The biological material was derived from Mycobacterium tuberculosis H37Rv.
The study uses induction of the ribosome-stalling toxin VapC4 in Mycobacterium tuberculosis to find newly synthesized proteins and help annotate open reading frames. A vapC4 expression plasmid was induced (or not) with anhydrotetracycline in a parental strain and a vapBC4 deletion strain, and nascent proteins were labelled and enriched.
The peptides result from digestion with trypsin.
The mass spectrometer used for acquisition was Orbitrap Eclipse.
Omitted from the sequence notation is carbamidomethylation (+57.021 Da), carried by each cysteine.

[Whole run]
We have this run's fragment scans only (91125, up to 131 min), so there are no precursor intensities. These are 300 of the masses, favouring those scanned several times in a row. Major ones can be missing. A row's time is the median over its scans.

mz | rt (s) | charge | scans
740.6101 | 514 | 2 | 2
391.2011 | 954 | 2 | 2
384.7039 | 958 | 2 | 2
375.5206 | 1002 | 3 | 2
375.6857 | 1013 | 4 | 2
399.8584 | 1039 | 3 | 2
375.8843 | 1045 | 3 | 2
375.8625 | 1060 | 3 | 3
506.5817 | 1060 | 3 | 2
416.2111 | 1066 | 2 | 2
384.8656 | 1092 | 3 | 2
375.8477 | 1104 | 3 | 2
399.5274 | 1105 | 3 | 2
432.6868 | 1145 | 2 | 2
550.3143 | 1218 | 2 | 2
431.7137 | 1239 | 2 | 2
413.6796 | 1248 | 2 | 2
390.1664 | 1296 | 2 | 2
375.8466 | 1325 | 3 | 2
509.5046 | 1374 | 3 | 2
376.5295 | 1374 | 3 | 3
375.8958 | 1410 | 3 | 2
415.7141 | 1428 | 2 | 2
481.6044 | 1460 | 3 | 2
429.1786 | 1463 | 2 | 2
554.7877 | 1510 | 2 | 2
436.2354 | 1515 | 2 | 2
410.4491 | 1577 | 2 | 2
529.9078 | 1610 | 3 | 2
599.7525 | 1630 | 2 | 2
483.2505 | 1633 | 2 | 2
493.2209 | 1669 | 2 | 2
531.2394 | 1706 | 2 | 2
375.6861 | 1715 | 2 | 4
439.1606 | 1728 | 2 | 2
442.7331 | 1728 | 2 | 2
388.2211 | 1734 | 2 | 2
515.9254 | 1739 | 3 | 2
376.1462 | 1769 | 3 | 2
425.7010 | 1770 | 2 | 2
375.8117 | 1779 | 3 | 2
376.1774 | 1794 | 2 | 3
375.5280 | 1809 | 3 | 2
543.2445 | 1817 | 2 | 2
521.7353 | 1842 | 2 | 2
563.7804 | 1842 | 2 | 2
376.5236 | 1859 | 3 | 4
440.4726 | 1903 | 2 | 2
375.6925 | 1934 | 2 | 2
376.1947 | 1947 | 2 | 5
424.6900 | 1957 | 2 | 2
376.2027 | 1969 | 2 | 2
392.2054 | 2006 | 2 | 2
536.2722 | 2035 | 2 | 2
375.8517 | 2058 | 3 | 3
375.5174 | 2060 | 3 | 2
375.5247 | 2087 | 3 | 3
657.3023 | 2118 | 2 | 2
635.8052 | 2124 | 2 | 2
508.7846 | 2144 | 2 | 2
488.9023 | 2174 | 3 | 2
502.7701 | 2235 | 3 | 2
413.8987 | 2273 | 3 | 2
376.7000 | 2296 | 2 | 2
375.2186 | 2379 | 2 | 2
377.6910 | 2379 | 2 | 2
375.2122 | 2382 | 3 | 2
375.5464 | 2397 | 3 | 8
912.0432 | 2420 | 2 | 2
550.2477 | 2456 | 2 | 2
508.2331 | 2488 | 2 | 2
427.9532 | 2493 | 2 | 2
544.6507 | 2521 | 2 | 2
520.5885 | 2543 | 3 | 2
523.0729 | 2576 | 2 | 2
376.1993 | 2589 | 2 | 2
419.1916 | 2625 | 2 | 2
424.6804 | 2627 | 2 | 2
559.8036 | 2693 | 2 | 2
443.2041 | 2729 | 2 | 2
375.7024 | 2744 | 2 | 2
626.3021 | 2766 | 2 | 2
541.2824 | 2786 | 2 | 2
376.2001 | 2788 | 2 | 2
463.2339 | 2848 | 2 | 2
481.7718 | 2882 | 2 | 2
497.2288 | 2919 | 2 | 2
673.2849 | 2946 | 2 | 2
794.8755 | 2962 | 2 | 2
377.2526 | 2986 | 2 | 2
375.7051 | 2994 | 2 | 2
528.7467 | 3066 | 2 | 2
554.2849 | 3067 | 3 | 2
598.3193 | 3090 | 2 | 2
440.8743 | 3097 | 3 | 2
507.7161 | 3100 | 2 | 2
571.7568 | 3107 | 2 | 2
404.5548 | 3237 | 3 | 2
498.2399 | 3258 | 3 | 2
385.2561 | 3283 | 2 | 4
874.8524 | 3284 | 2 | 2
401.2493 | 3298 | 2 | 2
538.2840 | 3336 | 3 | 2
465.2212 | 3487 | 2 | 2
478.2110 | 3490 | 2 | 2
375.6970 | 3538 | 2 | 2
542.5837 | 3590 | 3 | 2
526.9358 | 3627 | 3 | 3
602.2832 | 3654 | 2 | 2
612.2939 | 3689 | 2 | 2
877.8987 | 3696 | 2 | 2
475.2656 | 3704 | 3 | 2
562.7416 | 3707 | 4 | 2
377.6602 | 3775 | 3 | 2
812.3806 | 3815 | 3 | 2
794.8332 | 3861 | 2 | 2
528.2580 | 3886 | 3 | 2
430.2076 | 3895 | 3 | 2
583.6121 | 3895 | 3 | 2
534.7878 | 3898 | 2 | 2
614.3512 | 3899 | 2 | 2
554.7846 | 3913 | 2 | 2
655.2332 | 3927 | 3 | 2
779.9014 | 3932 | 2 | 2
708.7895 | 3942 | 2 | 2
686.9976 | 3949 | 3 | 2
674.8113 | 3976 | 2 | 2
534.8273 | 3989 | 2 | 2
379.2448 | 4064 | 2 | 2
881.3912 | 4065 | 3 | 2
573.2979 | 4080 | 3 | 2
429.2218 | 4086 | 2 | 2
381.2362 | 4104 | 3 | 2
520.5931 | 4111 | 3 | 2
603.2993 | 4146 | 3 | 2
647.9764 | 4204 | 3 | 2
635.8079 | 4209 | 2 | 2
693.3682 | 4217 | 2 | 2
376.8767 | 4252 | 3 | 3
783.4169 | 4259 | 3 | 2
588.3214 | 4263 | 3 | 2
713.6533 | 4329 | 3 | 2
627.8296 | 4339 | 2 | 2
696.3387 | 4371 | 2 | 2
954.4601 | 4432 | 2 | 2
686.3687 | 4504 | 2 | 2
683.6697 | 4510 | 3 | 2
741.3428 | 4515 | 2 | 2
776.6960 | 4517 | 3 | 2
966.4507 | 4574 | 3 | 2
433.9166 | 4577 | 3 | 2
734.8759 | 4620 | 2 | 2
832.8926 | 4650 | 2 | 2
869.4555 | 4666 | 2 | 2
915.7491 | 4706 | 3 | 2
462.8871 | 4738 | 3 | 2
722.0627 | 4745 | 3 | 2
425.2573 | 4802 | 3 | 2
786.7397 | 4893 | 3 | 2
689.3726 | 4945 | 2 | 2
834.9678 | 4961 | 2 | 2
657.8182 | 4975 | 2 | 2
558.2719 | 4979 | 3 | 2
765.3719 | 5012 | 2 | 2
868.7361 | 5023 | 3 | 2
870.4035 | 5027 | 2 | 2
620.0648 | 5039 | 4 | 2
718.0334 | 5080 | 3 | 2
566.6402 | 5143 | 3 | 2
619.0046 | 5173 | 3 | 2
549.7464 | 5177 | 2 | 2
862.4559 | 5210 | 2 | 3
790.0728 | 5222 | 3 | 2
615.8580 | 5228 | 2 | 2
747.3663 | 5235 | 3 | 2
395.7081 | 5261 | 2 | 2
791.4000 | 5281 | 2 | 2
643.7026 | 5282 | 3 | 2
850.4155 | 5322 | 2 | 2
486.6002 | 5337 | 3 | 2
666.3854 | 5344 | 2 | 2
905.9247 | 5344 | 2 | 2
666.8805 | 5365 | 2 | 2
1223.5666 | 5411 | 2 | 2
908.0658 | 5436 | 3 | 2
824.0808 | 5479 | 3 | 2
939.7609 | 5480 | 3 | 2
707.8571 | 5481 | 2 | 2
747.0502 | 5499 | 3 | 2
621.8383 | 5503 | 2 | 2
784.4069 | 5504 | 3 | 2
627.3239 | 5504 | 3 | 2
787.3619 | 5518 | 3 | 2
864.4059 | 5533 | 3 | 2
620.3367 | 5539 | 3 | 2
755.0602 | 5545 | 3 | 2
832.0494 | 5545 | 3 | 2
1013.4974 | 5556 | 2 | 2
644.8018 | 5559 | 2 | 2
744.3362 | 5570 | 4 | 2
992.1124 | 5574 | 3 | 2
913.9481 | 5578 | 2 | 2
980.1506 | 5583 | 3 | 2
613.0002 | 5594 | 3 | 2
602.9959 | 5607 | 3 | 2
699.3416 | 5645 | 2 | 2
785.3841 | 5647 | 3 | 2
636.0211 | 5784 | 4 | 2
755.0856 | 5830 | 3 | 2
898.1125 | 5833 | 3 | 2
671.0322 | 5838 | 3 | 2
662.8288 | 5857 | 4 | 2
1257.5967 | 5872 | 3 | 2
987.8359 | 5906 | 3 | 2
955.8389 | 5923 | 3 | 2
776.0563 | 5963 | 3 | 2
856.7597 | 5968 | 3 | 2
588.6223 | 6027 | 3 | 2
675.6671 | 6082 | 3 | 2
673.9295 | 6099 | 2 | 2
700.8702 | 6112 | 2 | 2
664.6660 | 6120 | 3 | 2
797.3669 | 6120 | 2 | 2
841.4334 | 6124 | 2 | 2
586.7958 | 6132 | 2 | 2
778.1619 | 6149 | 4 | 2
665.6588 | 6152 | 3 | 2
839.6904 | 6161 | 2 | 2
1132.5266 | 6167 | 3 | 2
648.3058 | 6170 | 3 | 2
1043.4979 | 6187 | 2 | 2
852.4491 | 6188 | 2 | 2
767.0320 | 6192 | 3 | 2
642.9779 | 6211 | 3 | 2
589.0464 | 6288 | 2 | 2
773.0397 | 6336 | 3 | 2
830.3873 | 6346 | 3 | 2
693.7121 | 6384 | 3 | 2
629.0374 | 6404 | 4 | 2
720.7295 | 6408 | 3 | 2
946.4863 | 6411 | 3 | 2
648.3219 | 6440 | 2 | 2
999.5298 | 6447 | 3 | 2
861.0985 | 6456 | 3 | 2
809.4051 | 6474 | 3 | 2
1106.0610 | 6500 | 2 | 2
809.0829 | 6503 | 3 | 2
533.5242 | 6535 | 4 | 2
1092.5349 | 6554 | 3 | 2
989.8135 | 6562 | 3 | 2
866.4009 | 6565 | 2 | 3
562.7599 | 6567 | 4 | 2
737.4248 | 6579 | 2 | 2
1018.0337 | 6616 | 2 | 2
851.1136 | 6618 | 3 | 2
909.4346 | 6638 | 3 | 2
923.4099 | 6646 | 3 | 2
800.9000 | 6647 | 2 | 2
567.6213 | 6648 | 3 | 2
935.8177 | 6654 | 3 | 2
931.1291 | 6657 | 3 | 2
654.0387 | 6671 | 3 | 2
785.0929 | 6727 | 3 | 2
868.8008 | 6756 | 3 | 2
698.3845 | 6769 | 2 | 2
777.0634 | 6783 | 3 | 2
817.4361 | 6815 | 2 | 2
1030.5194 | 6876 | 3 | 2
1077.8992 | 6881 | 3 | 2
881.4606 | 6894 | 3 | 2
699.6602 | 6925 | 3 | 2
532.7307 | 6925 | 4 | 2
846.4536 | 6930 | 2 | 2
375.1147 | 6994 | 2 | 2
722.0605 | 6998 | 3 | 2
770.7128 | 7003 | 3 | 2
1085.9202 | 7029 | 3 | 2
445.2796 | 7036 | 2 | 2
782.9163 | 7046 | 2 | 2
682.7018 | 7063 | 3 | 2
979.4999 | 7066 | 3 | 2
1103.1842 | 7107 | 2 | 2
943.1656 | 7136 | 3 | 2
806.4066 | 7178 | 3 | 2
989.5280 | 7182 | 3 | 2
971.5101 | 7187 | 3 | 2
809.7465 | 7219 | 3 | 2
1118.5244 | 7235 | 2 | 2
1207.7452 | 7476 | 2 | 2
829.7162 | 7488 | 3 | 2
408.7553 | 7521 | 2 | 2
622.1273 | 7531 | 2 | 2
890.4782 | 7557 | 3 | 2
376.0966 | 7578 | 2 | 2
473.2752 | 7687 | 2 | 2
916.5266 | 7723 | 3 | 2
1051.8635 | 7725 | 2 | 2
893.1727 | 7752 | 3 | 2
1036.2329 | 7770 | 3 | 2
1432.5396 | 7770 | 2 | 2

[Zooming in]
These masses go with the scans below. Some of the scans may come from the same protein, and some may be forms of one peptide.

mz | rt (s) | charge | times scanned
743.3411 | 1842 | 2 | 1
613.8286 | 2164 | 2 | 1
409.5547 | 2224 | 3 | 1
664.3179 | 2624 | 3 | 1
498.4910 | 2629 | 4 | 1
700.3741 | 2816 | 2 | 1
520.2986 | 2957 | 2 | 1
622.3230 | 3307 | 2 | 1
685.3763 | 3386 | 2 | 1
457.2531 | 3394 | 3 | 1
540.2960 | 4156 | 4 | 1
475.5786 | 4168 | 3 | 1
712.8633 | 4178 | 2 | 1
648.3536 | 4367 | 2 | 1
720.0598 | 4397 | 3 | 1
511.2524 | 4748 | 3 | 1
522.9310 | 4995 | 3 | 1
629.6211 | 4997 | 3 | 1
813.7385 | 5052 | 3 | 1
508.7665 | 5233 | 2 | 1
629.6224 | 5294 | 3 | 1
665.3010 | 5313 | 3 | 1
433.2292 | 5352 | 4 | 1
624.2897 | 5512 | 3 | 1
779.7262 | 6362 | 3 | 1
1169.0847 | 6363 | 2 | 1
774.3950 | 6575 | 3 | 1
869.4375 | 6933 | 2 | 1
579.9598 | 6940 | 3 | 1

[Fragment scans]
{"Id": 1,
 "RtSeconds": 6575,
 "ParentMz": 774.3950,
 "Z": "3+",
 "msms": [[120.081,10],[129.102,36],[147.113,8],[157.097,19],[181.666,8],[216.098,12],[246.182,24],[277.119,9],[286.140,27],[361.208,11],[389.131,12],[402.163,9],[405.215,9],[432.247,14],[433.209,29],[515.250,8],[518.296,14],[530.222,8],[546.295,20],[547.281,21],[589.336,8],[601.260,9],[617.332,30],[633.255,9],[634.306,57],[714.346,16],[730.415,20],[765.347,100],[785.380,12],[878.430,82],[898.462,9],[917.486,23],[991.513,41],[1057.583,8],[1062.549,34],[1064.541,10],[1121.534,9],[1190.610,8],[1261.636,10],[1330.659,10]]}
Hits:
1. GVEFIAINTDAQALLMSDADVK	0.99
Source protein: Cell division protein FtsZ (ftsZ, P9WN95)
Assigned peaks:
120.08  immonium F
129.10  a(2)
147.11  y(1)
157.10  b(2)
216.10  int. NT
246.18  y(2)
277.12  int. EF
286.14  b(3)
361.21  y(3)
389.13  int. SDAD
402.16  int. NTDA
405.22  a(4)
432.25  y(4)
433.21  b(4)
518.30  a(5)
546.30  b(5)
589.34  a(6)
617.33  b(6)
634.31  y(6)
730.42  b(7)
765.35  y(7)
878.43  y(8)
991.51  y(9)
1062.55  y(10)
1190.61  y(11)
1261.64  y(12)
1330.66  b(13)

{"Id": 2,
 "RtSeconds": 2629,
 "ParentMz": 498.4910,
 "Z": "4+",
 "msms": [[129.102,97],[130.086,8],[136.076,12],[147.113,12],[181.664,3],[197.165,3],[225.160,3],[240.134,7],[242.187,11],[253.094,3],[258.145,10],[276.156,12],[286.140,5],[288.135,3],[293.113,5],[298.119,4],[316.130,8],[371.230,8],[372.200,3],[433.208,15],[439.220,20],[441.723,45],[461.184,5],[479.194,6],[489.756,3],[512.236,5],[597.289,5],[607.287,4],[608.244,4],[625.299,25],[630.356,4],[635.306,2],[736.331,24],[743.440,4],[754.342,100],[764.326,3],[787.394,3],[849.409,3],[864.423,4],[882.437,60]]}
Hits:
1. RSQAQEEHGLGYCNITK	0.90
Source protein: Probable succinate dehydrogenase [iron-sulfur subunit] (Succinic dehydrogenase) (Rv0247c, O53669)
Assigned peaks:
129.10  y(1)-18
130.09  y(1)-17
136.08  immonium Y
147.11  y(1)
372.20  b(3)
512.24  b(9)^2
597.29  b(11)^2

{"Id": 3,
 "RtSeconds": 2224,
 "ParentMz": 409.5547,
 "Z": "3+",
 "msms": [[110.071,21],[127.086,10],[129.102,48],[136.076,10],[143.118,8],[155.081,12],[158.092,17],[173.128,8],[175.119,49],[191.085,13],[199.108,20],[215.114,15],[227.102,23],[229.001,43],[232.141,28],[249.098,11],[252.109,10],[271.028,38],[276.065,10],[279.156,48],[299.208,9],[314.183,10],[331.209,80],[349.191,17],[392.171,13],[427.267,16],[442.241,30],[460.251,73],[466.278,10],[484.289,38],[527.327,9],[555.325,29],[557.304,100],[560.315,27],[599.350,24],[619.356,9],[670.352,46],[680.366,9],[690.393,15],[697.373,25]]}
Hits:
1. GLGAGADPEVGRK	0.60
Source protein: Cell division protein FtsZ (ftsZ, P9WN95), if the peptide is right
Assigned peaks:
129.10  y(1)-18
143.12  a(2)

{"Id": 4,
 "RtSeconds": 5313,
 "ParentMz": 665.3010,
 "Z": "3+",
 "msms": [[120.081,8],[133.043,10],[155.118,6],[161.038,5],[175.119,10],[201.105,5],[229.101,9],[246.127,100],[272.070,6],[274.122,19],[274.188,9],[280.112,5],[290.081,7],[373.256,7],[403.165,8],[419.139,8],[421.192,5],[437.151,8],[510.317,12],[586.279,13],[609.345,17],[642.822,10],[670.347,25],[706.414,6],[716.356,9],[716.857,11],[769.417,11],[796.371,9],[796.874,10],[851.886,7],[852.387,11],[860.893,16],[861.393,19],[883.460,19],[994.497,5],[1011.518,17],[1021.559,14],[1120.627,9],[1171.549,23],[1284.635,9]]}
Hits:
1. CIECFLCQNVCHVVR	0.99
Source protein: Probable succinate dehydrogenase [iron-sulfur subunit] (Succinic dehydrogenase) (Rv0247c, O53669)
Assigned peaks:
120.08  immonium F
133.04  a(1)
175.12  y(1)
246.13  a(2)
272.07  int. EC-18
274.12  b(2)
274.19  y(2)
290.08  int. EC
373.26  y(3)
403.17  b(3)
419.14  int. ECF-18
421.19  int. CFL
437.15  int. ECF
510.32  y(4)
586.28  y(9)^2
642.82  y(10)^2
670.35  y(5)
716.36  y(11)^2
716.86  y(11)^2 isotope
769.42  y(6)
796.37  y(12)^2
796.87  y(12)^2 isotope
851.89  y(13)-18^2
852.39  y(13)-17^2
860.89  y(13)^2
861.39  y(13)^2 isotope
883.46  y(7)
994.50  y(8)-17
1011.52  y(8)
1171.55  y(9)
1284.64  y(10)

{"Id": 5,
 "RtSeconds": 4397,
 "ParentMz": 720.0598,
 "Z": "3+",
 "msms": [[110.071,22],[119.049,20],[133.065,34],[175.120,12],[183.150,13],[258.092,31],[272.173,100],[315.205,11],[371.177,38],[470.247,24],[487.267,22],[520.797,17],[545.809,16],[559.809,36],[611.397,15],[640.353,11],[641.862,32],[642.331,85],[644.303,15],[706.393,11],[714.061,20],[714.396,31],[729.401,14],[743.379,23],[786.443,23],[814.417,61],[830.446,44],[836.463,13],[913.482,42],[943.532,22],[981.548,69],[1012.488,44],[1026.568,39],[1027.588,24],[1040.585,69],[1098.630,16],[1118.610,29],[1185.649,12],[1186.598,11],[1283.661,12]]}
Hits:
1. RIVLEPSADHPITIEPTNR	0.90
Source protein: Conserved protein (Rv0140, P96817)
Assigned peaks:
110.07  immonium H
175.12  y(1)
487.27  y(4)
520.80  y(9)^2
559.81  b(10)^2
611.40  b(5)
706.39  b(13)-18^2
714.06  parent-18^3
714.40  parent-17^3
729.40  y(6)
830.45  y(7)
836.46  b(15)^2
943.53  y(8)
981.55  b(9)
1040.59  y(9)
1118.61  b(10)

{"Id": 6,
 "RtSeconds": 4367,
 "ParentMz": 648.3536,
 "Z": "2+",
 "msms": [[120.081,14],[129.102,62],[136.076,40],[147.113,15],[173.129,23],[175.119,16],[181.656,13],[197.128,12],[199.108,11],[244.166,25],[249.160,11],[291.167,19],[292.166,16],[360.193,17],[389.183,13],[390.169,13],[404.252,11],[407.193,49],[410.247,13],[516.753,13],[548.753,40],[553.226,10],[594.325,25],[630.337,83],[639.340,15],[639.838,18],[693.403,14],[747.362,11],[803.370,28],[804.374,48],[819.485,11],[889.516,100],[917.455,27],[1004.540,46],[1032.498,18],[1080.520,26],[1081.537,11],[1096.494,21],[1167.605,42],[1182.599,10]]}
Hits:
1. KYDPVVW(+3.99)LGSK	0.90
Source protein: Probable succinate dehydrogenase [iron-sulfur subunit] (Succinic dehydrogenase) (Rv0247c, O53669)
Assigned peaks:
129.10  y(1)-18
136.08  immonium Y
147.11  y(1)
197.13  int. PV
291.17  y(3)
292.17  b(2)
389.18  b(3)-18
390.17  b(3)-17
404.25  y(4)
407.19  b(3)
594.33  y(5)
639.84  parent-17^2
889.52  y(8)
1004.54  y(9)
1167.61  y(10)

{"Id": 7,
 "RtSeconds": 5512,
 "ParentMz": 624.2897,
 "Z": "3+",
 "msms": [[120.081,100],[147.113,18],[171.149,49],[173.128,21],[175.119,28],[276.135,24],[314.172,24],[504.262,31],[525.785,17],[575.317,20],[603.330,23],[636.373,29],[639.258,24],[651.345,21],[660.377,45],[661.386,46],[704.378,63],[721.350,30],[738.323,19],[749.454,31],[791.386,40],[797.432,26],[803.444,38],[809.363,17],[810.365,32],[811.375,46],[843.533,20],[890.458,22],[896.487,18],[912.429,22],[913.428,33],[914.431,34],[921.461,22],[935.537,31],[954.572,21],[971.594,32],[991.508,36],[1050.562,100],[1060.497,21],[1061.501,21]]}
Hits:
1. MSTFDEDEIVTVTPMR	0.90
Source protein: Probable succinate dehydrogenase [iron-sulfur subunit] (Succinic dehydrogenase) (Rv0247c, O53669)
Assigned peaks:
120.08  immonium F
175.12  y(1)
504.26  y(4)
603.33  y(5)
704.38  y(6)
803.44  y(7)
Another precursor seems to contribute: M(+15.99)HGPAEVAFTCELFSR/3 at m/z 623.29, with b(6) 639.26, y(5) 651.35, b(7) 738.32, b(8) 809.36, y(6) 811.38, y(7) 912.43

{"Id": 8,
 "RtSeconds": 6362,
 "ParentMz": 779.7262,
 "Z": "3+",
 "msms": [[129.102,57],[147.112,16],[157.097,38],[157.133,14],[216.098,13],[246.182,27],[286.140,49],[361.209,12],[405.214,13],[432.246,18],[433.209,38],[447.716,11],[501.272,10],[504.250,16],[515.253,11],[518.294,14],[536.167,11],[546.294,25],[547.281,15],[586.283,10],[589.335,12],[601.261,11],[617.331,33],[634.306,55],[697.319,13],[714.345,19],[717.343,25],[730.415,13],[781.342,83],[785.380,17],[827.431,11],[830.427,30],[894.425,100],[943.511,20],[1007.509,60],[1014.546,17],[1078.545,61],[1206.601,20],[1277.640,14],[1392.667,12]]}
Compared with scan 1, the neutral mass is about 15.99 Da heavier. Shared peaks include scan 1's b(5), b(6), b(7), y(1), y(2), y(3), y(4) and y(6). Moved by the same mass: scan 1's y(7) to 781.34, y(8) to 894.43, y(9) to 1007.51, y(10) to 1078.55, y(11) to 1206.60.
Hits:
1. GVEFIAINTDAQALLM(+15.99)SDADVK	0.99
Source protein: Cell division protein FtsZ (ftsZ, P9WN95)
Assigned peaks:
129.10  a(2)
147.11  y(1)
157.10  b(2)
216.10  int. NT
246.18  y(2)
286.14  b(3)
361.21  y(3)
405.21  a(4)
432.25  y(4)
433.21  b(4)
447.72  y(8)^2
518.29  a(5)
546.29  b(5)
589.34  a(6)
617.33  b(6)
634.31  y(6)
717.34  y(7)-64
730.42  b(7)
781.34  y(7)
827.43  b(8)-17
830.43  y(8)-64
894.43  y(8)
943.51  y(9)-64
1007.51  y(9)
1014.55  y(10)-64
1078.55  y(10)
1206.60  y(11)
1277.64  y(12)
1392.67  y(13)

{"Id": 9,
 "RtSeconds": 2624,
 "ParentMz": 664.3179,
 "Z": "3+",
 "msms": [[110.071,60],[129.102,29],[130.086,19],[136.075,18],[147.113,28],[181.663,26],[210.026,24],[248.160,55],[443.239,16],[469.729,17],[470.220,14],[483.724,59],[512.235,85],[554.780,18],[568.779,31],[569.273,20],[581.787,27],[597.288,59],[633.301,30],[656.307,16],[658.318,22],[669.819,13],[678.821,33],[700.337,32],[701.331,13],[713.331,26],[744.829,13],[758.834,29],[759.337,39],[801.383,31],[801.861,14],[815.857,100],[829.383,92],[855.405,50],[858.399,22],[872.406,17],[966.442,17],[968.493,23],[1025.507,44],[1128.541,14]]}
The same neutral mass as scan 2, in a different charge state and at about the same time. Recurring here: scan 2's b(9)^2, b(11)^2 and y(1).
Hits:
1. RSQAQEEHGLGYCNITK	0.99
Source protein: Probable succinate dehydrogenase [iron-sulfur subunit] (Succinic dehydrogenase) (Rv0247c, O53669)
Assigned peaks:
110.07  immonium H
129.10  y(1)-18
130.09  y(1)-17
136.08  immonium Y
147.11  y(1)
248.16  y(2)
443.24  b(4)
483.72  b(8)^2
512.24  b(9)^2
568.78  b(10)^2
581.79  y(10)^2
597.29  b(11)^2
658.32  parent-18^3
669.82  b(12)-18^2
678.82  b(12)^2
700.34  b(6)
758.83  b(13)^2
759.34  b(13)^2 isotope
801.38  y(14)-18^2
801.86  y(14)-17^2
815.86  b(14)^2
829.38  b(7)
855.41  y(7)
872.41  b(15)^2
966.44  b(8)
968.49  y(8)
1025.51  y(9)

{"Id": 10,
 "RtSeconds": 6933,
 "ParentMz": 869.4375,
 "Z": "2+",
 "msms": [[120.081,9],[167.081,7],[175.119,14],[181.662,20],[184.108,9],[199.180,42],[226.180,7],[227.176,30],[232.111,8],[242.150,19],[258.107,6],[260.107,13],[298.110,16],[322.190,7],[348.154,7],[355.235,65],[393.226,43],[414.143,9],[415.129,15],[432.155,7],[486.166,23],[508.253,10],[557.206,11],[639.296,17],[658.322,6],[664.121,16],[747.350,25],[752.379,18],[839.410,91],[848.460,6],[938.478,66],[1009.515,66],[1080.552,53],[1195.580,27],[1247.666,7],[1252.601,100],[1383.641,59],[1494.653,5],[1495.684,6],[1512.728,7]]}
Hits:
1. LLQMGDAAVSLMDAFR	0.99
Source protein: Cell division protein FtsZ (ftsZ, P9WN95)
Assigned peaks:
120.08  immonium F
175.12  y(1)
199.18  a(2)
227.18  b(2)
232.11  int. QM-28
242.15  int. LQ
258.11  int. DAA
260.11  int. QM
322.19  y(2)
355.24  b(3)
393.23  y(3)
432.16  int. QMGD
508.25  y(4)
639.30  y(5)
658.32  b(6)
747.35  y(14)-18^2
752.38  y(6)
839.41  y(7)
938.48  y(8)
1009.52  y(9)
1080.55  y(10)
1195.58  y(11)
1252.60  y(12)
1383.64  y(13)

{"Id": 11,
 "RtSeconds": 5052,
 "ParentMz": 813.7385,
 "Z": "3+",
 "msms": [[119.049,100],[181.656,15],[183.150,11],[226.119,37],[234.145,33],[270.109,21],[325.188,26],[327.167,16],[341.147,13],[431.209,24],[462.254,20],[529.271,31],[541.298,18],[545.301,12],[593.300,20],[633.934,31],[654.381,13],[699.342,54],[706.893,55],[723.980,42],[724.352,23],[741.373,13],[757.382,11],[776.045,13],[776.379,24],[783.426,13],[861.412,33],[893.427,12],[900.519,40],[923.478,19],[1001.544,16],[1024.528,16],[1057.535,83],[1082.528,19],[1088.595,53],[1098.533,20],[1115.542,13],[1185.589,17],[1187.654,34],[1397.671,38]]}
Hits:
1. IPTGATIEASTPDGAPVHFDVESK	0.90
Source protein: Conserved protein (Rv3169, O53319)
Assigned peaks:
183.15  a(2)
226.12  int. GAP
234.15  y(2)
270.11  int. PDG
325.19  int. GAPV
327.17  int. PTGA
341.15  int. PDGA
431.21  y(7)^2
462.25  y(4)
529.27  y(9)^2
541.30  b(6)
593.30  y(11)^2
654.38  b(7)
699.34  y(13)^2
724.35  y(6)
776.05  y(23)^3
776.38  y(23)^3 isotope
783.43  b(8)
861.41  y(7)
893.43  y(17)^2
923.48  b(10)-18
1024.53  b(11)-18
1057.54  y(9)
1185.59  y(11)
1397.67  y(13)

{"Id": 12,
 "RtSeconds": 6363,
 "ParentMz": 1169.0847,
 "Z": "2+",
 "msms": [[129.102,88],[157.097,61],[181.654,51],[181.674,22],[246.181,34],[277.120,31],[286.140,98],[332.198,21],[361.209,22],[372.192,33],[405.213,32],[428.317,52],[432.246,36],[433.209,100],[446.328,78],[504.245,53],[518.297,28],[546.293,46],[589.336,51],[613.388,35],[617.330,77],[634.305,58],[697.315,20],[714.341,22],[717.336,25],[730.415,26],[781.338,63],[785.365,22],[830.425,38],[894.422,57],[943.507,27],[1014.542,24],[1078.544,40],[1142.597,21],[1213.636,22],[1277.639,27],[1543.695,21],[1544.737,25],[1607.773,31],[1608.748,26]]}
Same neutral mass as scan 8, in a different charge state and at about the same time. Recurring here: that scan's y(2), y(3), y(4), y(6), y(7), y(8), y(10) and y(12).
Hits:
1. GVEFIAINTDAQALLM(+15.99)SDADVK	0.99
Source protein: Cell division protein FtsZ (ftsZ, P9WN95)
Assigned peaks:
129.10  a(2)
157.10  b(2)
246.18  y(2)
277.12  int. EF
286.14  b(3)
332.20  int. FIA
361.21  y(3)
405.21  a(4)
432.25  y(4)
433.21  b(4)
518.30  a(5)
546.29  b(5)
589.34  a(6)
617.33  b(6)
634.31  y(6)
730.42  b(7)
781.34  y(7)
830.43  y(8)-64
894.42  y(8)
943.51  y(9)-64
1014.54  y(10)-64
1078.54  y(10)
1213.64  y(12)-64
1277.64  y(12)
1607.77  y(15)

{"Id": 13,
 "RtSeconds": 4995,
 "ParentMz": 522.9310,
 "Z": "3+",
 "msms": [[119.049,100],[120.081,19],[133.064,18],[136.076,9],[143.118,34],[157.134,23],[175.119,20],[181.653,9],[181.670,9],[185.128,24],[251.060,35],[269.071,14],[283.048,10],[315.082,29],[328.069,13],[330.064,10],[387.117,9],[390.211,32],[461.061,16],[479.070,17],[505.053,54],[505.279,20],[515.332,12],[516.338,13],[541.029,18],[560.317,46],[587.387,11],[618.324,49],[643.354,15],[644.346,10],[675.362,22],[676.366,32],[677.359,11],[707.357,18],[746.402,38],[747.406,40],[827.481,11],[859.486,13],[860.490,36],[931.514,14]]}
Hits:
1. GIMSGAGTALM(+15.99)GIGSAR selected as M+1	0.75
Source protein: Cell division protein FtsZ (ftsZ, P9WN95), if the peptide is right
Assigned peaks:
143.12  a(2)
175.12  y(1)
390.21  y(4)
560.32  y(6)
643.35  y(7)-64
707.36  y(7)

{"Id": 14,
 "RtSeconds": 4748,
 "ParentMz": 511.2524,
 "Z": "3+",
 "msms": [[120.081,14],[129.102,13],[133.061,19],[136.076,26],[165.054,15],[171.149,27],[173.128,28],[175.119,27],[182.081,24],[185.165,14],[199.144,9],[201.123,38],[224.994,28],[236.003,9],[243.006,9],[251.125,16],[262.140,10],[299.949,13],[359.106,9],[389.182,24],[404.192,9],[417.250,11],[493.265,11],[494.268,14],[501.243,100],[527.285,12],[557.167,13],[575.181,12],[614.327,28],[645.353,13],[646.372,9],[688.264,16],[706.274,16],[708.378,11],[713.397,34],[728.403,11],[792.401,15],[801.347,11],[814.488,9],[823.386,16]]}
Hits:
1. ESCDTLIVIPNDR	0.99
Source protein: Cell division protein FtsZ (ftsZ, P9WN95)
Assigned peaks:
175.12  y(1)
251.13  y(4)^2
359.11  b(3)-18
404.19  y(3)
501.24  y(4)
575.18  b(5)-18
614.33  y(5)
688.26  b(6)-18
706.27  b(6)
713.40  y(6)
801.35  b(7)-18

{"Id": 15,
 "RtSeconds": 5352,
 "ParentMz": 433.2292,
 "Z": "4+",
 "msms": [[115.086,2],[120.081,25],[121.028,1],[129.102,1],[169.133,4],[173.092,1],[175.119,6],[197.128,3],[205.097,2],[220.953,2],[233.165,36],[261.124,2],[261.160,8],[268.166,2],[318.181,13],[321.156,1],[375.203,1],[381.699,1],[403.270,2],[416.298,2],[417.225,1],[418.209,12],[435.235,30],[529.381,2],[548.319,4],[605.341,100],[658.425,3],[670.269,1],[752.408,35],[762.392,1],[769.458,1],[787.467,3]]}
Hits: no reliable match
Several fragments fit a peptide of similar m/z: LFGLPYR/2 at m/z 433.25, with y(1) 175.12, b(2) 261.16, b(3) 318.18, y(3) 435.24, y(4) 548.32, y(5) 605.34, y(6) 752.41

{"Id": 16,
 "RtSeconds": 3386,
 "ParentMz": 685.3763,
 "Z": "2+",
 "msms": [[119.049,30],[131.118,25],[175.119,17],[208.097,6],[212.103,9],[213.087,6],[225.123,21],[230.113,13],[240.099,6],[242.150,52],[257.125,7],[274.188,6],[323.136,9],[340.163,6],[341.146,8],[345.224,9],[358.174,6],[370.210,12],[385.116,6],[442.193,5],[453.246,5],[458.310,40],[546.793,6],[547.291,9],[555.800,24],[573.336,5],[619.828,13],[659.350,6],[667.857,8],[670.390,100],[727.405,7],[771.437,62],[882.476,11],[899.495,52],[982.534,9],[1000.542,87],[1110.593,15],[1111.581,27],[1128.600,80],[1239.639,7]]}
Hits:
1. LQQTQTPDLAVR	0.99
Source protein: Probable succinate dehydrogenase [iron-sulfur subunit] (Succinic dehydrogenase) (Rv0247c, O53669)
Assigned peaks:
175.12  y(1)
212.10  int. QT-18
213.09  int. PD
225.12  b(2)-17
230.11  int. QT
242.15  b(2)
257.13  int. QQ
274.19  y(2)
340.16  int. QQT-18
345.22  y(3)
358.17  int. QQT
370.21  b(3)
442.19  int. QTPD
453.25  b(4)-18
458.31  y(4)
555.80  y(10)-18^2
573.34  y(5)
619.83  y(11)-18^2
670.39  y(6)
771.44  y(7)
882.48  y(8)-17
899.50  y(8)
982.53  y(9)-18
1000.54  y(9)
1110.59  y(10)-18
1111.58  y(10)-17
1128.60  y(10)
1239.64  y(11)-17

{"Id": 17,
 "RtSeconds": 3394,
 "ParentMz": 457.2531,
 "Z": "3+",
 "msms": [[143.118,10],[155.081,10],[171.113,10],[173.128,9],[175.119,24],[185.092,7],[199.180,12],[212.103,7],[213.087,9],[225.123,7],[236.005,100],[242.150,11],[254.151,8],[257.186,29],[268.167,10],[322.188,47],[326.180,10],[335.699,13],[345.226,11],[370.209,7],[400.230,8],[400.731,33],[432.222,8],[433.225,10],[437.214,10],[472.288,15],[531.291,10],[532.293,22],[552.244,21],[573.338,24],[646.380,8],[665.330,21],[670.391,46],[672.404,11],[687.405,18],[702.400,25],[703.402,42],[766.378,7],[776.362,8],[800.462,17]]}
The same neutral mass as scan 16, at another charge and at about the same time. Shared peaks include that scan's b(2), b(3), y(1), y(3), y(5) and y(6).
Hits:
1. LQQTQTPDLAVR	0.99
Source protein: Probable succinate dehydrogenase [iron-sulfur subunit] (Succinic dehydrogenase) (Rv0247c, O53669)
Assigned peaks:
175.12  y(1)
225.12  b(2)-17
242.15  b(2)
335.70  y(6)^2
345.23  y(3)
370.21  b(3)
573.34  y(5)
670.39  y(6)

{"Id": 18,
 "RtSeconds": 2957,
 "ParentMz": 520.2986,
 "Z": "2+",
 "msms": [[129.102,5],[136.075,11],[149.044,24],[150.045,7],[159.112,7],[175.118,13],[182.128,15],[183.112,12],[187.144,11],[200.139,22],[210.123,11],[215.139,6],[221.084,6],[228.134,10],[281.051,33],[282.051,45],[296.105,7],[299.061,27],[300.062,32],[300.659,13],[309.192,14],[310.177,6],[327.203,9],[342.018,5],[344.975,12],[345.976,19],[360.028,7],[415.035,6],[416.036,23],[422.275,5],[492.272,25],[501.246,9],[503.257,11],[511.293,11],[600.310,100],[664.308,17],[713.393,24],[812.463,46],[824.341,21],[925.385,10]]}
Hits:
1. QVVLPGSSPR	0.90
Assigned peaks:
175.12  y(1)
200.14  a(2)
210.12  b(2)-18
228.13  b(2)
300.66  y(6)^2
309.19  b(3)-18
310.18  b(3)-17
327.20  b(3)
422.28  b(4)-18
503.26  y(5)
511.29  parent-18^2
600.31  y(6)
713.39  y(7)
812.46  y(8)
Another precursor seems to contribute: LTCYYYR/2 at m/z 519.74, with b(2) 215.14, y(3) 501.25, y(4) 664.31, y(5) 824.34, y(6) 925.39

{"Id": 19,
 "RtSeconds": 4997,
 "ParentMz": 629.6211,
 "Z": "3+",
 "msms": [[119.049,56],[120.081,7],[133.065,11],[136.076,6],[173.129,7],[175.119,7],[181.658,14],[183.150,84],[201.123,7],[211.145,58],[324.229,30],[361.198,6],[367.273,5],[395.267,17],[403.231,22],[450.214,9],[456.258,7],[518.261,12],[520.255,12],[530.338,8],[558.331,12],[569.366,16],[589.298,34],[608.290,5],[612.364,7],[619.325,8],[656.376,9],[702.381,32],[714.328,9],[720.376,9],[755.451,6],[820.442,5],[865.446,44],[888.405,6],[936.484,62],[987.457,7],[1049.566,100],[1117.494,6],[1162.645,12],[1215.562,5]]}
Against scan 7, the neutral mass is about 15.99 Da heavier. Recurring here: that scan's y(1). Moved by the same mass: that scan's y(4) to 520.26, y(5) to 619.33, y(6) to 720.38.
Hits:
1. MSTFDEDEIVTVTPM(+15.99)R	0.90
Source protein: Probable succinate dehydrogenase [iron-sulfur subunit] (Succinic dehydrogenase) (Rv0247c, O53669)
Assigned peaks:
120.08  immonium F
175.12  y(1)
456.26  y(4)-64
520.26  y(4)
608.29  parent-64^3
619.33  y(5)
656.38  y(6)-64
720.38  y(6)

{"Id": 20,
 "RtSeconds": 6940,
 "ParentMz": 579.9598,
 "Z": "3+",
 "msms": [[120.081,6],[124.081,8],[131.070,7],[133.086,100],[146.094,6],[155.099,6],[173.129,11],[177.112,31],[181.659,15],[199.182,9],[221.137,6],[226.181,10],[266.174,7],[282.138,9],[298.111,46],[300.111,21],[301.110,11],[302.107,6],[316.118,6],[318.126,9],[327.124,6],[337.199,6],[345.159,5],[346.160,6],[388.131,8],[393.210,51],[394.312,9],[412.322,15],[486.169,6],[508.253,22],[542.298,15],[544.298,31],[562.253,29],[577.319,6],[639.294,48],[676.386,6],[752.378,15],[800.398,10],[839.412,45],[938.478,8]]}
Same neutral mass as scan 10, in a different charge state and at about the same time. The peaks in common include that scan's y(4), y(5), y(6), y(7) and y(8).
Hits:
1. LLQMGDAAVSLMDAFR	0.90
Source protein: Cell division protein FtsZ (ftsZ, P9WN95)
Assigned peaks:
120.08  immonium F
199.18  a(2)
508.25  y(4)
639.29  y(5)
752.38  y(6)
800.40  b(8)
839.41  y(7)
938.48  y(8)

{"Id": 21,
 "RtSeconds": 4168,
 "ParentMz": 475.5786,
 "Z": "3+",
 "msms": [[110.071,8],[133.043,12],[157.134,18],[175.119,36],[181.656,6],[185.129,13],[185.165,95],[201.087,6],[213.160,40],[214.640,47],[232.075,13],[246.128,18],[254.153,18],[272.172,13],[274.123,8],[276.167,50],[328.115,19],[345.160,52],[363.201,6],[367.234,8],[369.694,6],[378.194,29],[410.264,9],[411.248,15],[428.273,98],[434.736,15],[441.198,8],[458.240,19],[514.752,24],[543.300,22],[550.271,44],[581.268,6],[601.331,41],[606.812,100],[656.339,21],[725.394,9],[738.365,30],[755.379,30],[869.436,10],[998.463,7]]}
Hits:
1. IAELEMHPLDTR	0.99
Source protein: Probable succinate dehydrogenase [iron-sulfur subunit] (Succinic dehydrogenase) (Rv0247c, O53669)
Assigned peaks:
110.07  immonium H
157.13  a(2)
175.12  y(1)
185.13  b(2)
276.17  y(2)
601.33  y(5)
869.44  y(7)

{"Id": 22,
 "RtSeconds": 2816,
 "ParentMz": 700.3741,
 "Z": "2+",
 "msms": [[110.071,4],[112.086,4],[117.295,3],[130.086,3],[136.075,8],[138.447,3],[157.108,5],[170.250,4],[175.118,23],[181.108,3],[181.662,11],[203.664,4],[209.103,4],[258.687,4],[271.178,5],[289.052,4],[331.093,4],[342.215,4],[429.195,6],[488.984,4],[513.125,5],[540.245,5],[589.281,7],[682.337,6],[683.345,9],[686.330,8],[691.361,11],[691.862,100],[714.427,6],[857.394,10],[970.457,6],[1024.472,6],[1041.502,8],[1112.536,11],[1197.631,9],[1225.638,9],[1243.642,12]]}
Hits:
1. RSNQAENGIAALR	0.99
Source protein: Cell division protein FtsZ (ftsZ, P9WN95)
Assigned peaks:
112.09  immonium R-17
157.11  y(1)-18
175.12  y(1)
271.18  y(2)-17
342.22  y(3)-17
429.20  b(8)^2
540.25  b(5)-17
686.33  b(6)
691.36  parent-18^2
691.86  parent-17^2
714.43  y(7)
857.39  b(8)
970.46  b(9)
1024.47  b(10)-17
1041.50  b(10)
1112.54  b(11)
1197.63  a(12)
1225.64  b(12)
1243.64  y(12)

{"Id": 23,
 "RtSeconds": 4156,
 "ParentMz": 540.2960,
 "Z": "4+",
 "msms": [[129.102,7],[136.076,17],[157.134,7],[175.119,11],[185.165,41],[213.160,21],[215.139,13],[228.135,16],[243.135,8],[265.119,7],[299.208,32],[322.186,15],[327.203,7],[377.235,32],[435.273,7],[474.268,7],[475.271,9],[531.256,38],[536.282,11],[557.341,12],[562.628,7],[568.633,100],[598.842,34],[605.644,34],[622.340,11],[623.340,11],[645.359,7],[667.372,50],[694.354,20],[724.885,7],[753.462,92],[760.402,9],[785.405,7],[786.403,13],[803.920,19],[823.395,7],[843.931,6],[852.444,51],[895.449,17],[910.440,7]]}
Hits:
1. IVLEPSADHPITIEPTNRR	0.99
Source protein: Conserved protein (Rv0140, P96817)
Assigned peaks:
175.12  y(1)
185.17  a(2)
213.16  b(2)
215.14  int. IT
243.14  int. LE
322.19  y(5)^2
536.28  y(14)^3
568.63  y(15)^3
598.84  y(10)^2
667.37  y(11)^2
724.89  y(12)^2
760.40  y(13)^2
803.92  y(14)^2
843.93  y(15)-17^2
852.44  y(15)^2
Another precursor seems to contribute: LGGVPVITPAR/2 at m/z 540.33, with b(3) 228.14, b(4) 327.20, y(5) 557.34, y(7) 753.46

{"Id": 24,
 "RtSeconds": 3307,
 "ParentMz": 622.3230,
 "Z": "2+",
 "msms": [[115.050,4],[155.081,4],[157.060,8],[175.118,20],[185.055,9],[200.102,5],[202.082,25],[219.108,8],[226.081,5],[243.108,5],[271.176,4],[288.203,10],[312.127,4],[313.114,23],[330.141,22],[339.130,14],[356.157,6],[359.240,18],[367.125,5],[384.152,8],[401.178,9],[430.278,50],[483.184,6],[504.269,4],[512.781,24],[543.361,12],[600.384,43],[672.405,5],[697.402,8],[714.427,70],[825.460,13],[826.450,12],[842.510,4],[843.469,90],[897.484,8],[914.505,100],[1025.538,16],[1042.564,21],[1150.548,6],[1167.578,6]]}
Hits:
1. SNQAENGIAALR	0.99
Source protein: Cell division protein FtsZ (ftsZ, P9WN95)
Assigned peaks:
175.12  y(1)
185.06  b(2)-17
200.10  int. QA
202.08  b(2)
243.11  int. NQ
271.18  y(2)-17
288.20  y(2)
312.13  b(3)-18
313.11  b(3)-17
330.14  b(3)
359.24  y(3)
384.15  b(4)-17
401.18  b(4)
430.28  y(4)
512.78  y(10)-18^2
543.36  y(5)
600.38  y(6)
697.40  y(7)-17
714.43  y(7)
825.46  y(8)-18
843.47  y(8)
897.48  y(9)-17
914.51  y(9)
1025.54  y(10)-17
1042.56  y(10)

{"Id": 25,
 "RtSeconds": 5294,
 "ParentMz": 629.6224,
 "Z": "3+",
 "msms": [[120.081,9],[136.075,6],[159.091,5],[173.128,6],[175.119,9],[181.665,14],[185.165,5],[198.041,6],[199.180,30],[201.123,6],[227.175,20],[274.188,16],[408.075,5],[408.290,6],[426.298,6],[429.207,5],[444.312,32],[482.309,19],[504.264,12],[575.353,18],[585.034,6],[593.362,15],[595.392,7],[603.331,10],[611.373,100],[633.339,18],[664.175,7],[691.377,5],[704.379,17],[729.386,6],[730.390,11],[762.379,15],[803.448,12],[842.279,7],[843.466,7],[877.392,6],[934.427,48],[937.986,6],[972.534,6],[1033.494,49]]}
Compared with scan 7, this peptide measures about 16.00 Da heavier. Recurring here: that scan's y(1), y(4), y(5), y(6) and y(7).
Hits:
1. M(+15.99)STFDEDEIVTVTPMR	0.90
Source protein: Probable succinate dehydrogenase [iron-sulfur subunit] (Succinic dehydrogenase) (Rv0247c, O53669)
Assigned peaks:
120.08  immonium F
175.12  y(1)
504.26  y(4)
603.33  y(5)
704.38  y(6)
803.45  y(7)
Another precursor seems to contribute: LLVGDEPFDVR/2 at m/z 630.34, with b(2) 227.18, y(2) 274.19, y(5) 633.34, y(6) 762.38, y(8) 934.43, y(9) 1033.49

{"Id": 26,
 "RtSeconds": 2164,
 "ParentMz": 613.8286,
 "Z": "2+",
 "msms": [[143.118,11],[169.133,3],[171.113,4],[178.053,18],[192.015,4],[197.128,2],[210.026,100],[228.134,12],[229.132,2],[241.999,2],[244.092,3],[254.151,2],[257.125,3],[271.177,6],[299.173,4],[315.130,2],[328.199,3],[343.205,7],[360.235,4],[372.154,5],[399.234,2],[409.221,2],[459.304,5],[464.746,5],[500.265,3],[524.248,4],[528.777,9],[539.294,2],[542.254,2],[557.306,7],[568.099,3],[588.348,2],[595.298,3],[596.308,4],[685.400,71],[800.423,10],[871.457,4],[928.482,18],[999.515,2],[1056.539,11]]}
Hits:
1. GLGAGADPEVGRK	0.99
Source protein: Cell division protein FtsZ (ftsZ, P9WN95)
Assigned peaks:
143.12  a(2)
171.11  b(2)
228.13  b(3)
244.09  int. GAD
257.13  int. GAGA
271.18  a(4)
299.17  b(4)
315.13  int. AGAD
343.21  y(6)^2
360.24  y(3)
409.22  b(6)-18
459.30  y(4)
464.75  y(9)^2
500.27  y(10)^2
524.25  b(7)-18
528.78  y(11)^2
539.29  int. PEVGR
542.25  b(7)
588.35  y(5)
685.40  y(6)
800.42  y(7)
871.46  y(8)
928.48  y(9)
999.52  y(10)
1056.54  y(11)

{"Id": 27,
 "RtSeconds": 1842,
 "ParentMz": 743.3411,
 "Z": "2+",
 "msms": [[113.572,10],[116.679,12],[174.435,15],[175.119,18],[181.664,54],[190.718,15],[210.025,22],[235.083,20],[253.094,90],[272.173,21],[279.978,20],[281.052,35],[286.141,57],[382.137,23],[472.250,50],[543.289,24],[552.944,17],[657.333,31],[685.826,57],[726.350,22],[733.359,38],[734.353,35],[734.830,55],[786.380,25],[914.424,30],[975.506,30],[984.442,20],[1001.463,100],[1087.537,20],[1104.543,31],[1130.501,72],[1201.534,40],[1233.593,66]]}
Hits:
1. DHEENKDAFAGPR	0.99
Source protein: Probable succinate dehydrogenase [iron-sulfur subunit] (Succinic dehydrogenase) (Rv0247c, O53669)
Assigned peaks:
175.12  y(1)
235.08  b(2)-18
253.09  b(2)
272.17  y(2)
382.14  b(3)
685.83  y(12)^2
733.36  y(7)
734.83  parent-17^2
975.51  y(9)
1087.54  y(10)-17
1104.54  y(10)
1233.59  y(11)
Another precursor seems to contribute: ADVAESQENAPAER/2 at m/z 743.84, with b(3) 286.14, y(4) 472.25, y(5) 543.29, y(6) 657.33, y(7) 786.38, y(9) 1001.46

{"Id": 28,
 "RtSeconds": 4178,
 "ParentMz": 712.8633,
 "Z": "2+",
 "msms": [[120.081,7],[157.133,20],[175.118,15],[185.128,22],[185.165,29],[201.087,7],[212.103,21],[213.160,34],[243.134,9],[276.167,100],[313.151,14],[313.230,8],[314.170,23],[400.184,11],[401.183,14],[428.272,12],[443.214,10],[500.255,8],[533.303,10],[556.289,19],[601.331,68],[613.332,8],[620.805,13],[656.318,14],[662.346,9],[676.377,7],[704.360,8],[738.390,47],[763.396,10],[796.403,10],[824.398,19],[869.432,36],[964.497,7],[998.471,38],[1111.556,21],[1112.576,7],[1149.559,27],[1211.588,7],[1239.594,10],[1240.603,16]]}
The same neutral mass as scan 21, in a different charge state and at about the same time. Shared peaks include that scan's b(2), y(1), y(2), y(5) and y(7).
Hits:
1. IAELEMHPLDTR	0.99
Source protein: Probable succinate dehydrogenase [iron-sulfur subunit] (Succinic dehydrogenase) (Rv0247c, O53669)
Assigned peaks:
157.13  a(2)
175.12  y(1)
185.13  b(2)
201.09  int. AE
243.13  int. EL
276.17  y(2)
314.17  b(3)
443.21  int. AELE
601.33  y(5)
620.81  y(10)^2
656.32  y(11)^2
704.36  parent-17^2
738.39  y(6)
796.40  a(7)
824.40  b(7)
869.43  y(7)
998.47  y(8)
1111.56  y(9)
1149.56  b(10)
1240.60  y(10)

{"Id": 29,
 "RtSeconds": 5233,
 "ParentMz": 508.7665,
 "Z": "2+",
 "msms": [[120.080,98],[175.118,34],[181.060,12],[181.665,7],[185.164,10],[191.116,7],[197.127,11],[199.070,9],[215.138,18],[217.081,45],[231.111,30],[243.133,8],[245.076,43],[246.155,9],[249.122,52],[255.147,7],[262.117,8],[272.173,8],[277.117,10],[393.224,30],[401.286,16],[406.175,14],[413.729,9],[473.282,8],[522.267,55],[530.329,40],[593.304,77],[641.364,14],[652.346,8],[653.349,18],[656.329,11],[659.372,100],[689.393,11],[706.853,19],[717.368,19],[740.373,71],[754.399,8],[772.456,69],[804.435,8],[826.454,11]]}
Hits:
1. DEIEELLR	0.99
Source protein: Cell division protein FtsZ (ftsZ, P9WN95)
Assigned peaks:
175.12  y(1)
217.08  a(2)
245.08  b(2)
401.29  y(3)
530.33  y(4)
641.36  y(5)-18
659.37  y(5)
772.46  y(6)
Another precursor seems to contribute: EFFAEFAR/2 at m/z 508.75, with y(2) 246.16, b(2) 277.12, y(3) 393.22, y(4) 522.27, y(5) 593.30, y(6) 740.37

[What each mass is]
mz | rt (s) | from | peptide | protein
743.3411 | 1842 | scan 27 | DHEENKDAFAGPR | Probable succinate dehydrogenase [iron-sulfur subunit] (Succinic dehydrogenase) (O53669)
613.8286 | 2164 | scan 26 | GLGAGADPEVGRK | ftsZ
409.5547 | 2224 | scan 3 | GLGAGADPEVGRK (uncertain) | ftsZ, if the peptide is right
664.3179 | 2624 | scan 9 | RSQAQEEHGLGYCNITK | Probable succinate dehydrogenase [iron-sulfur subunit] (Succinic dehydrogenase) (O53669)
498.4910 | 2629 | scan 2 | RSQAQEEHGLGYCNITK | Probable succinate dehydrogenase [iron-sulfur subunit] (Succinic dehydrogenase) (O53669)
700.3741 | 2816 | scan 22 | RSNQAENGIAALR | ftsZ
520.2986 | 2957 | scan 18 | QVVLPGSSPR | -
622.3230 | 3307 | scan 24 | SNQAENGIAALR | ftsZ
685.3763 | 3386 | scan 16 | LQQTQTPDLAVR | Probable succinate dehydrogenase [iron-sulfur subunit] (Succinic dehydrogenase) (O53669)
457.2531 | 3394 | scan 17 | LQQTQTPDLAVR | Probable succinate dehydrogenase [iron-sulfur subunit] (Succinic dehydrogenase) (O53669)
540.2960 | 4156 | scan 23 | IVLEPSADHPITIEPTNRR | Conserved protein (P96817)
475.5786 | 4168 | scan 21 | IAELEMHPLDTR | Probable succinate dehydrogenase [iron-sulfur subunit] (Succinic dehydrogenase) (O53669)
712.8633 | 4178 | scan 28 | IAELEMHPLDTR | Probable succinate dehydrogenase [iron-sulfur subunit] (Succinic dehydrogenase) (O53669)
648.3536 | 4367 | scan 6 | KYDPVVW(+3.99)LGSK | Probable succinate dehydrogenase [iron-sulfur subunit] (Succinic dehydrogenase) (O53669)
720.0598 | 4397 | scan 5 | RIVLEPSADHPITIEPTNR | Conserved protein (P96817)
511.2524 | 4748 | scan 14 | ESCDTLIVIPNDR | ftsZ
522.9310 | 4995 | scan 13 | GIMSGAGTALM(+15.99)GIGSAR selected as M+1 (uncertain) | ftsZ, if the peptide is right
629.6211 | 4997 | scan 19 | MSTFDEDEIVTVTPM(+15.99)R | Probable succinate dehydrogenase [iron-sulfur subunit] (Succinic dehydrogenase) (O53669)
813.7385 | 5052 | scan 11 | IPTGATIEASTPDGAPVHFDVESK | Conserved protein (O53319)
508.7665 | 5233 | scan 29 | DEIEELLR | ftsZ
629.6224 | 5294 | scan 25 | M(+15.99)STFDEDEIVTVTPMR | Probable succinate dehydrogenase [iron-sulfur subunit] (Succinic dehydrogenase) (O53669)
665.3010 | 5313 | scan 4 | CIECFLCQNVCHVVR | Probable succinate dehydrogenase [iron-sulfur subunit] (Succinic dehydrogenase) (O53669)
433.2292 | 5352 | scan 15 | unassigned | -
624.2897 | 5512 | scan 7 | MSTFDEDEIVTVTPMR | Probable succinate dehydrogenase [iron-sulfur subunit] (Succinic dehydrogenase) (O53669)
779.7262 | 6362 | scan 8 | GVEFIAINTDAQALLM(+15.99)SDADVK | ftsZ
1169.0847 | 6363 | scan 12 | GVEFIAINTDAQALLM(+15.99)SDADVK | ftsZ
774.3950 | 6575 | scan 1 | GVEFIAINTDAQALLMSDADVK | ftsZ
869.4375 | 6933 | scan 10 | LLQMGDAAVSLMDAFR | ftsZ
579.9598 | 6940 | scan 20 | LLQMGDAAVSLMDAFR | ftsZ

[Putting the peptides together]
- Scans 1, 8, 10, 12, 14, 20, 22, 24, 26 and 29: 7 peptides of Cell division protein FtsZ (ftsZ, P9WN95). These scans cover residues 34-55, 65-77, 84-91 and 140-181 of its 379 residues. Scans 3 and 13 may belong here too.
- Scans 2, 4, 6, 7, 9, 16, 17, 19, 21, 25, 27 and 28: 7 peptides of Probable succinate dehydrogenase [iron-sulfur subunit] (Succinic dehydrogenase) (Rv0247c, O53669). These scans cover residues 39-50, 77-92, 144-171, 176-187, 190-206 and 234-244 of its 248 residues.
- Scans 5 and 23: 2 peptides of Conserved protein (Rv0140, P96817). These scans cover residues 4-23 of its 126 residues.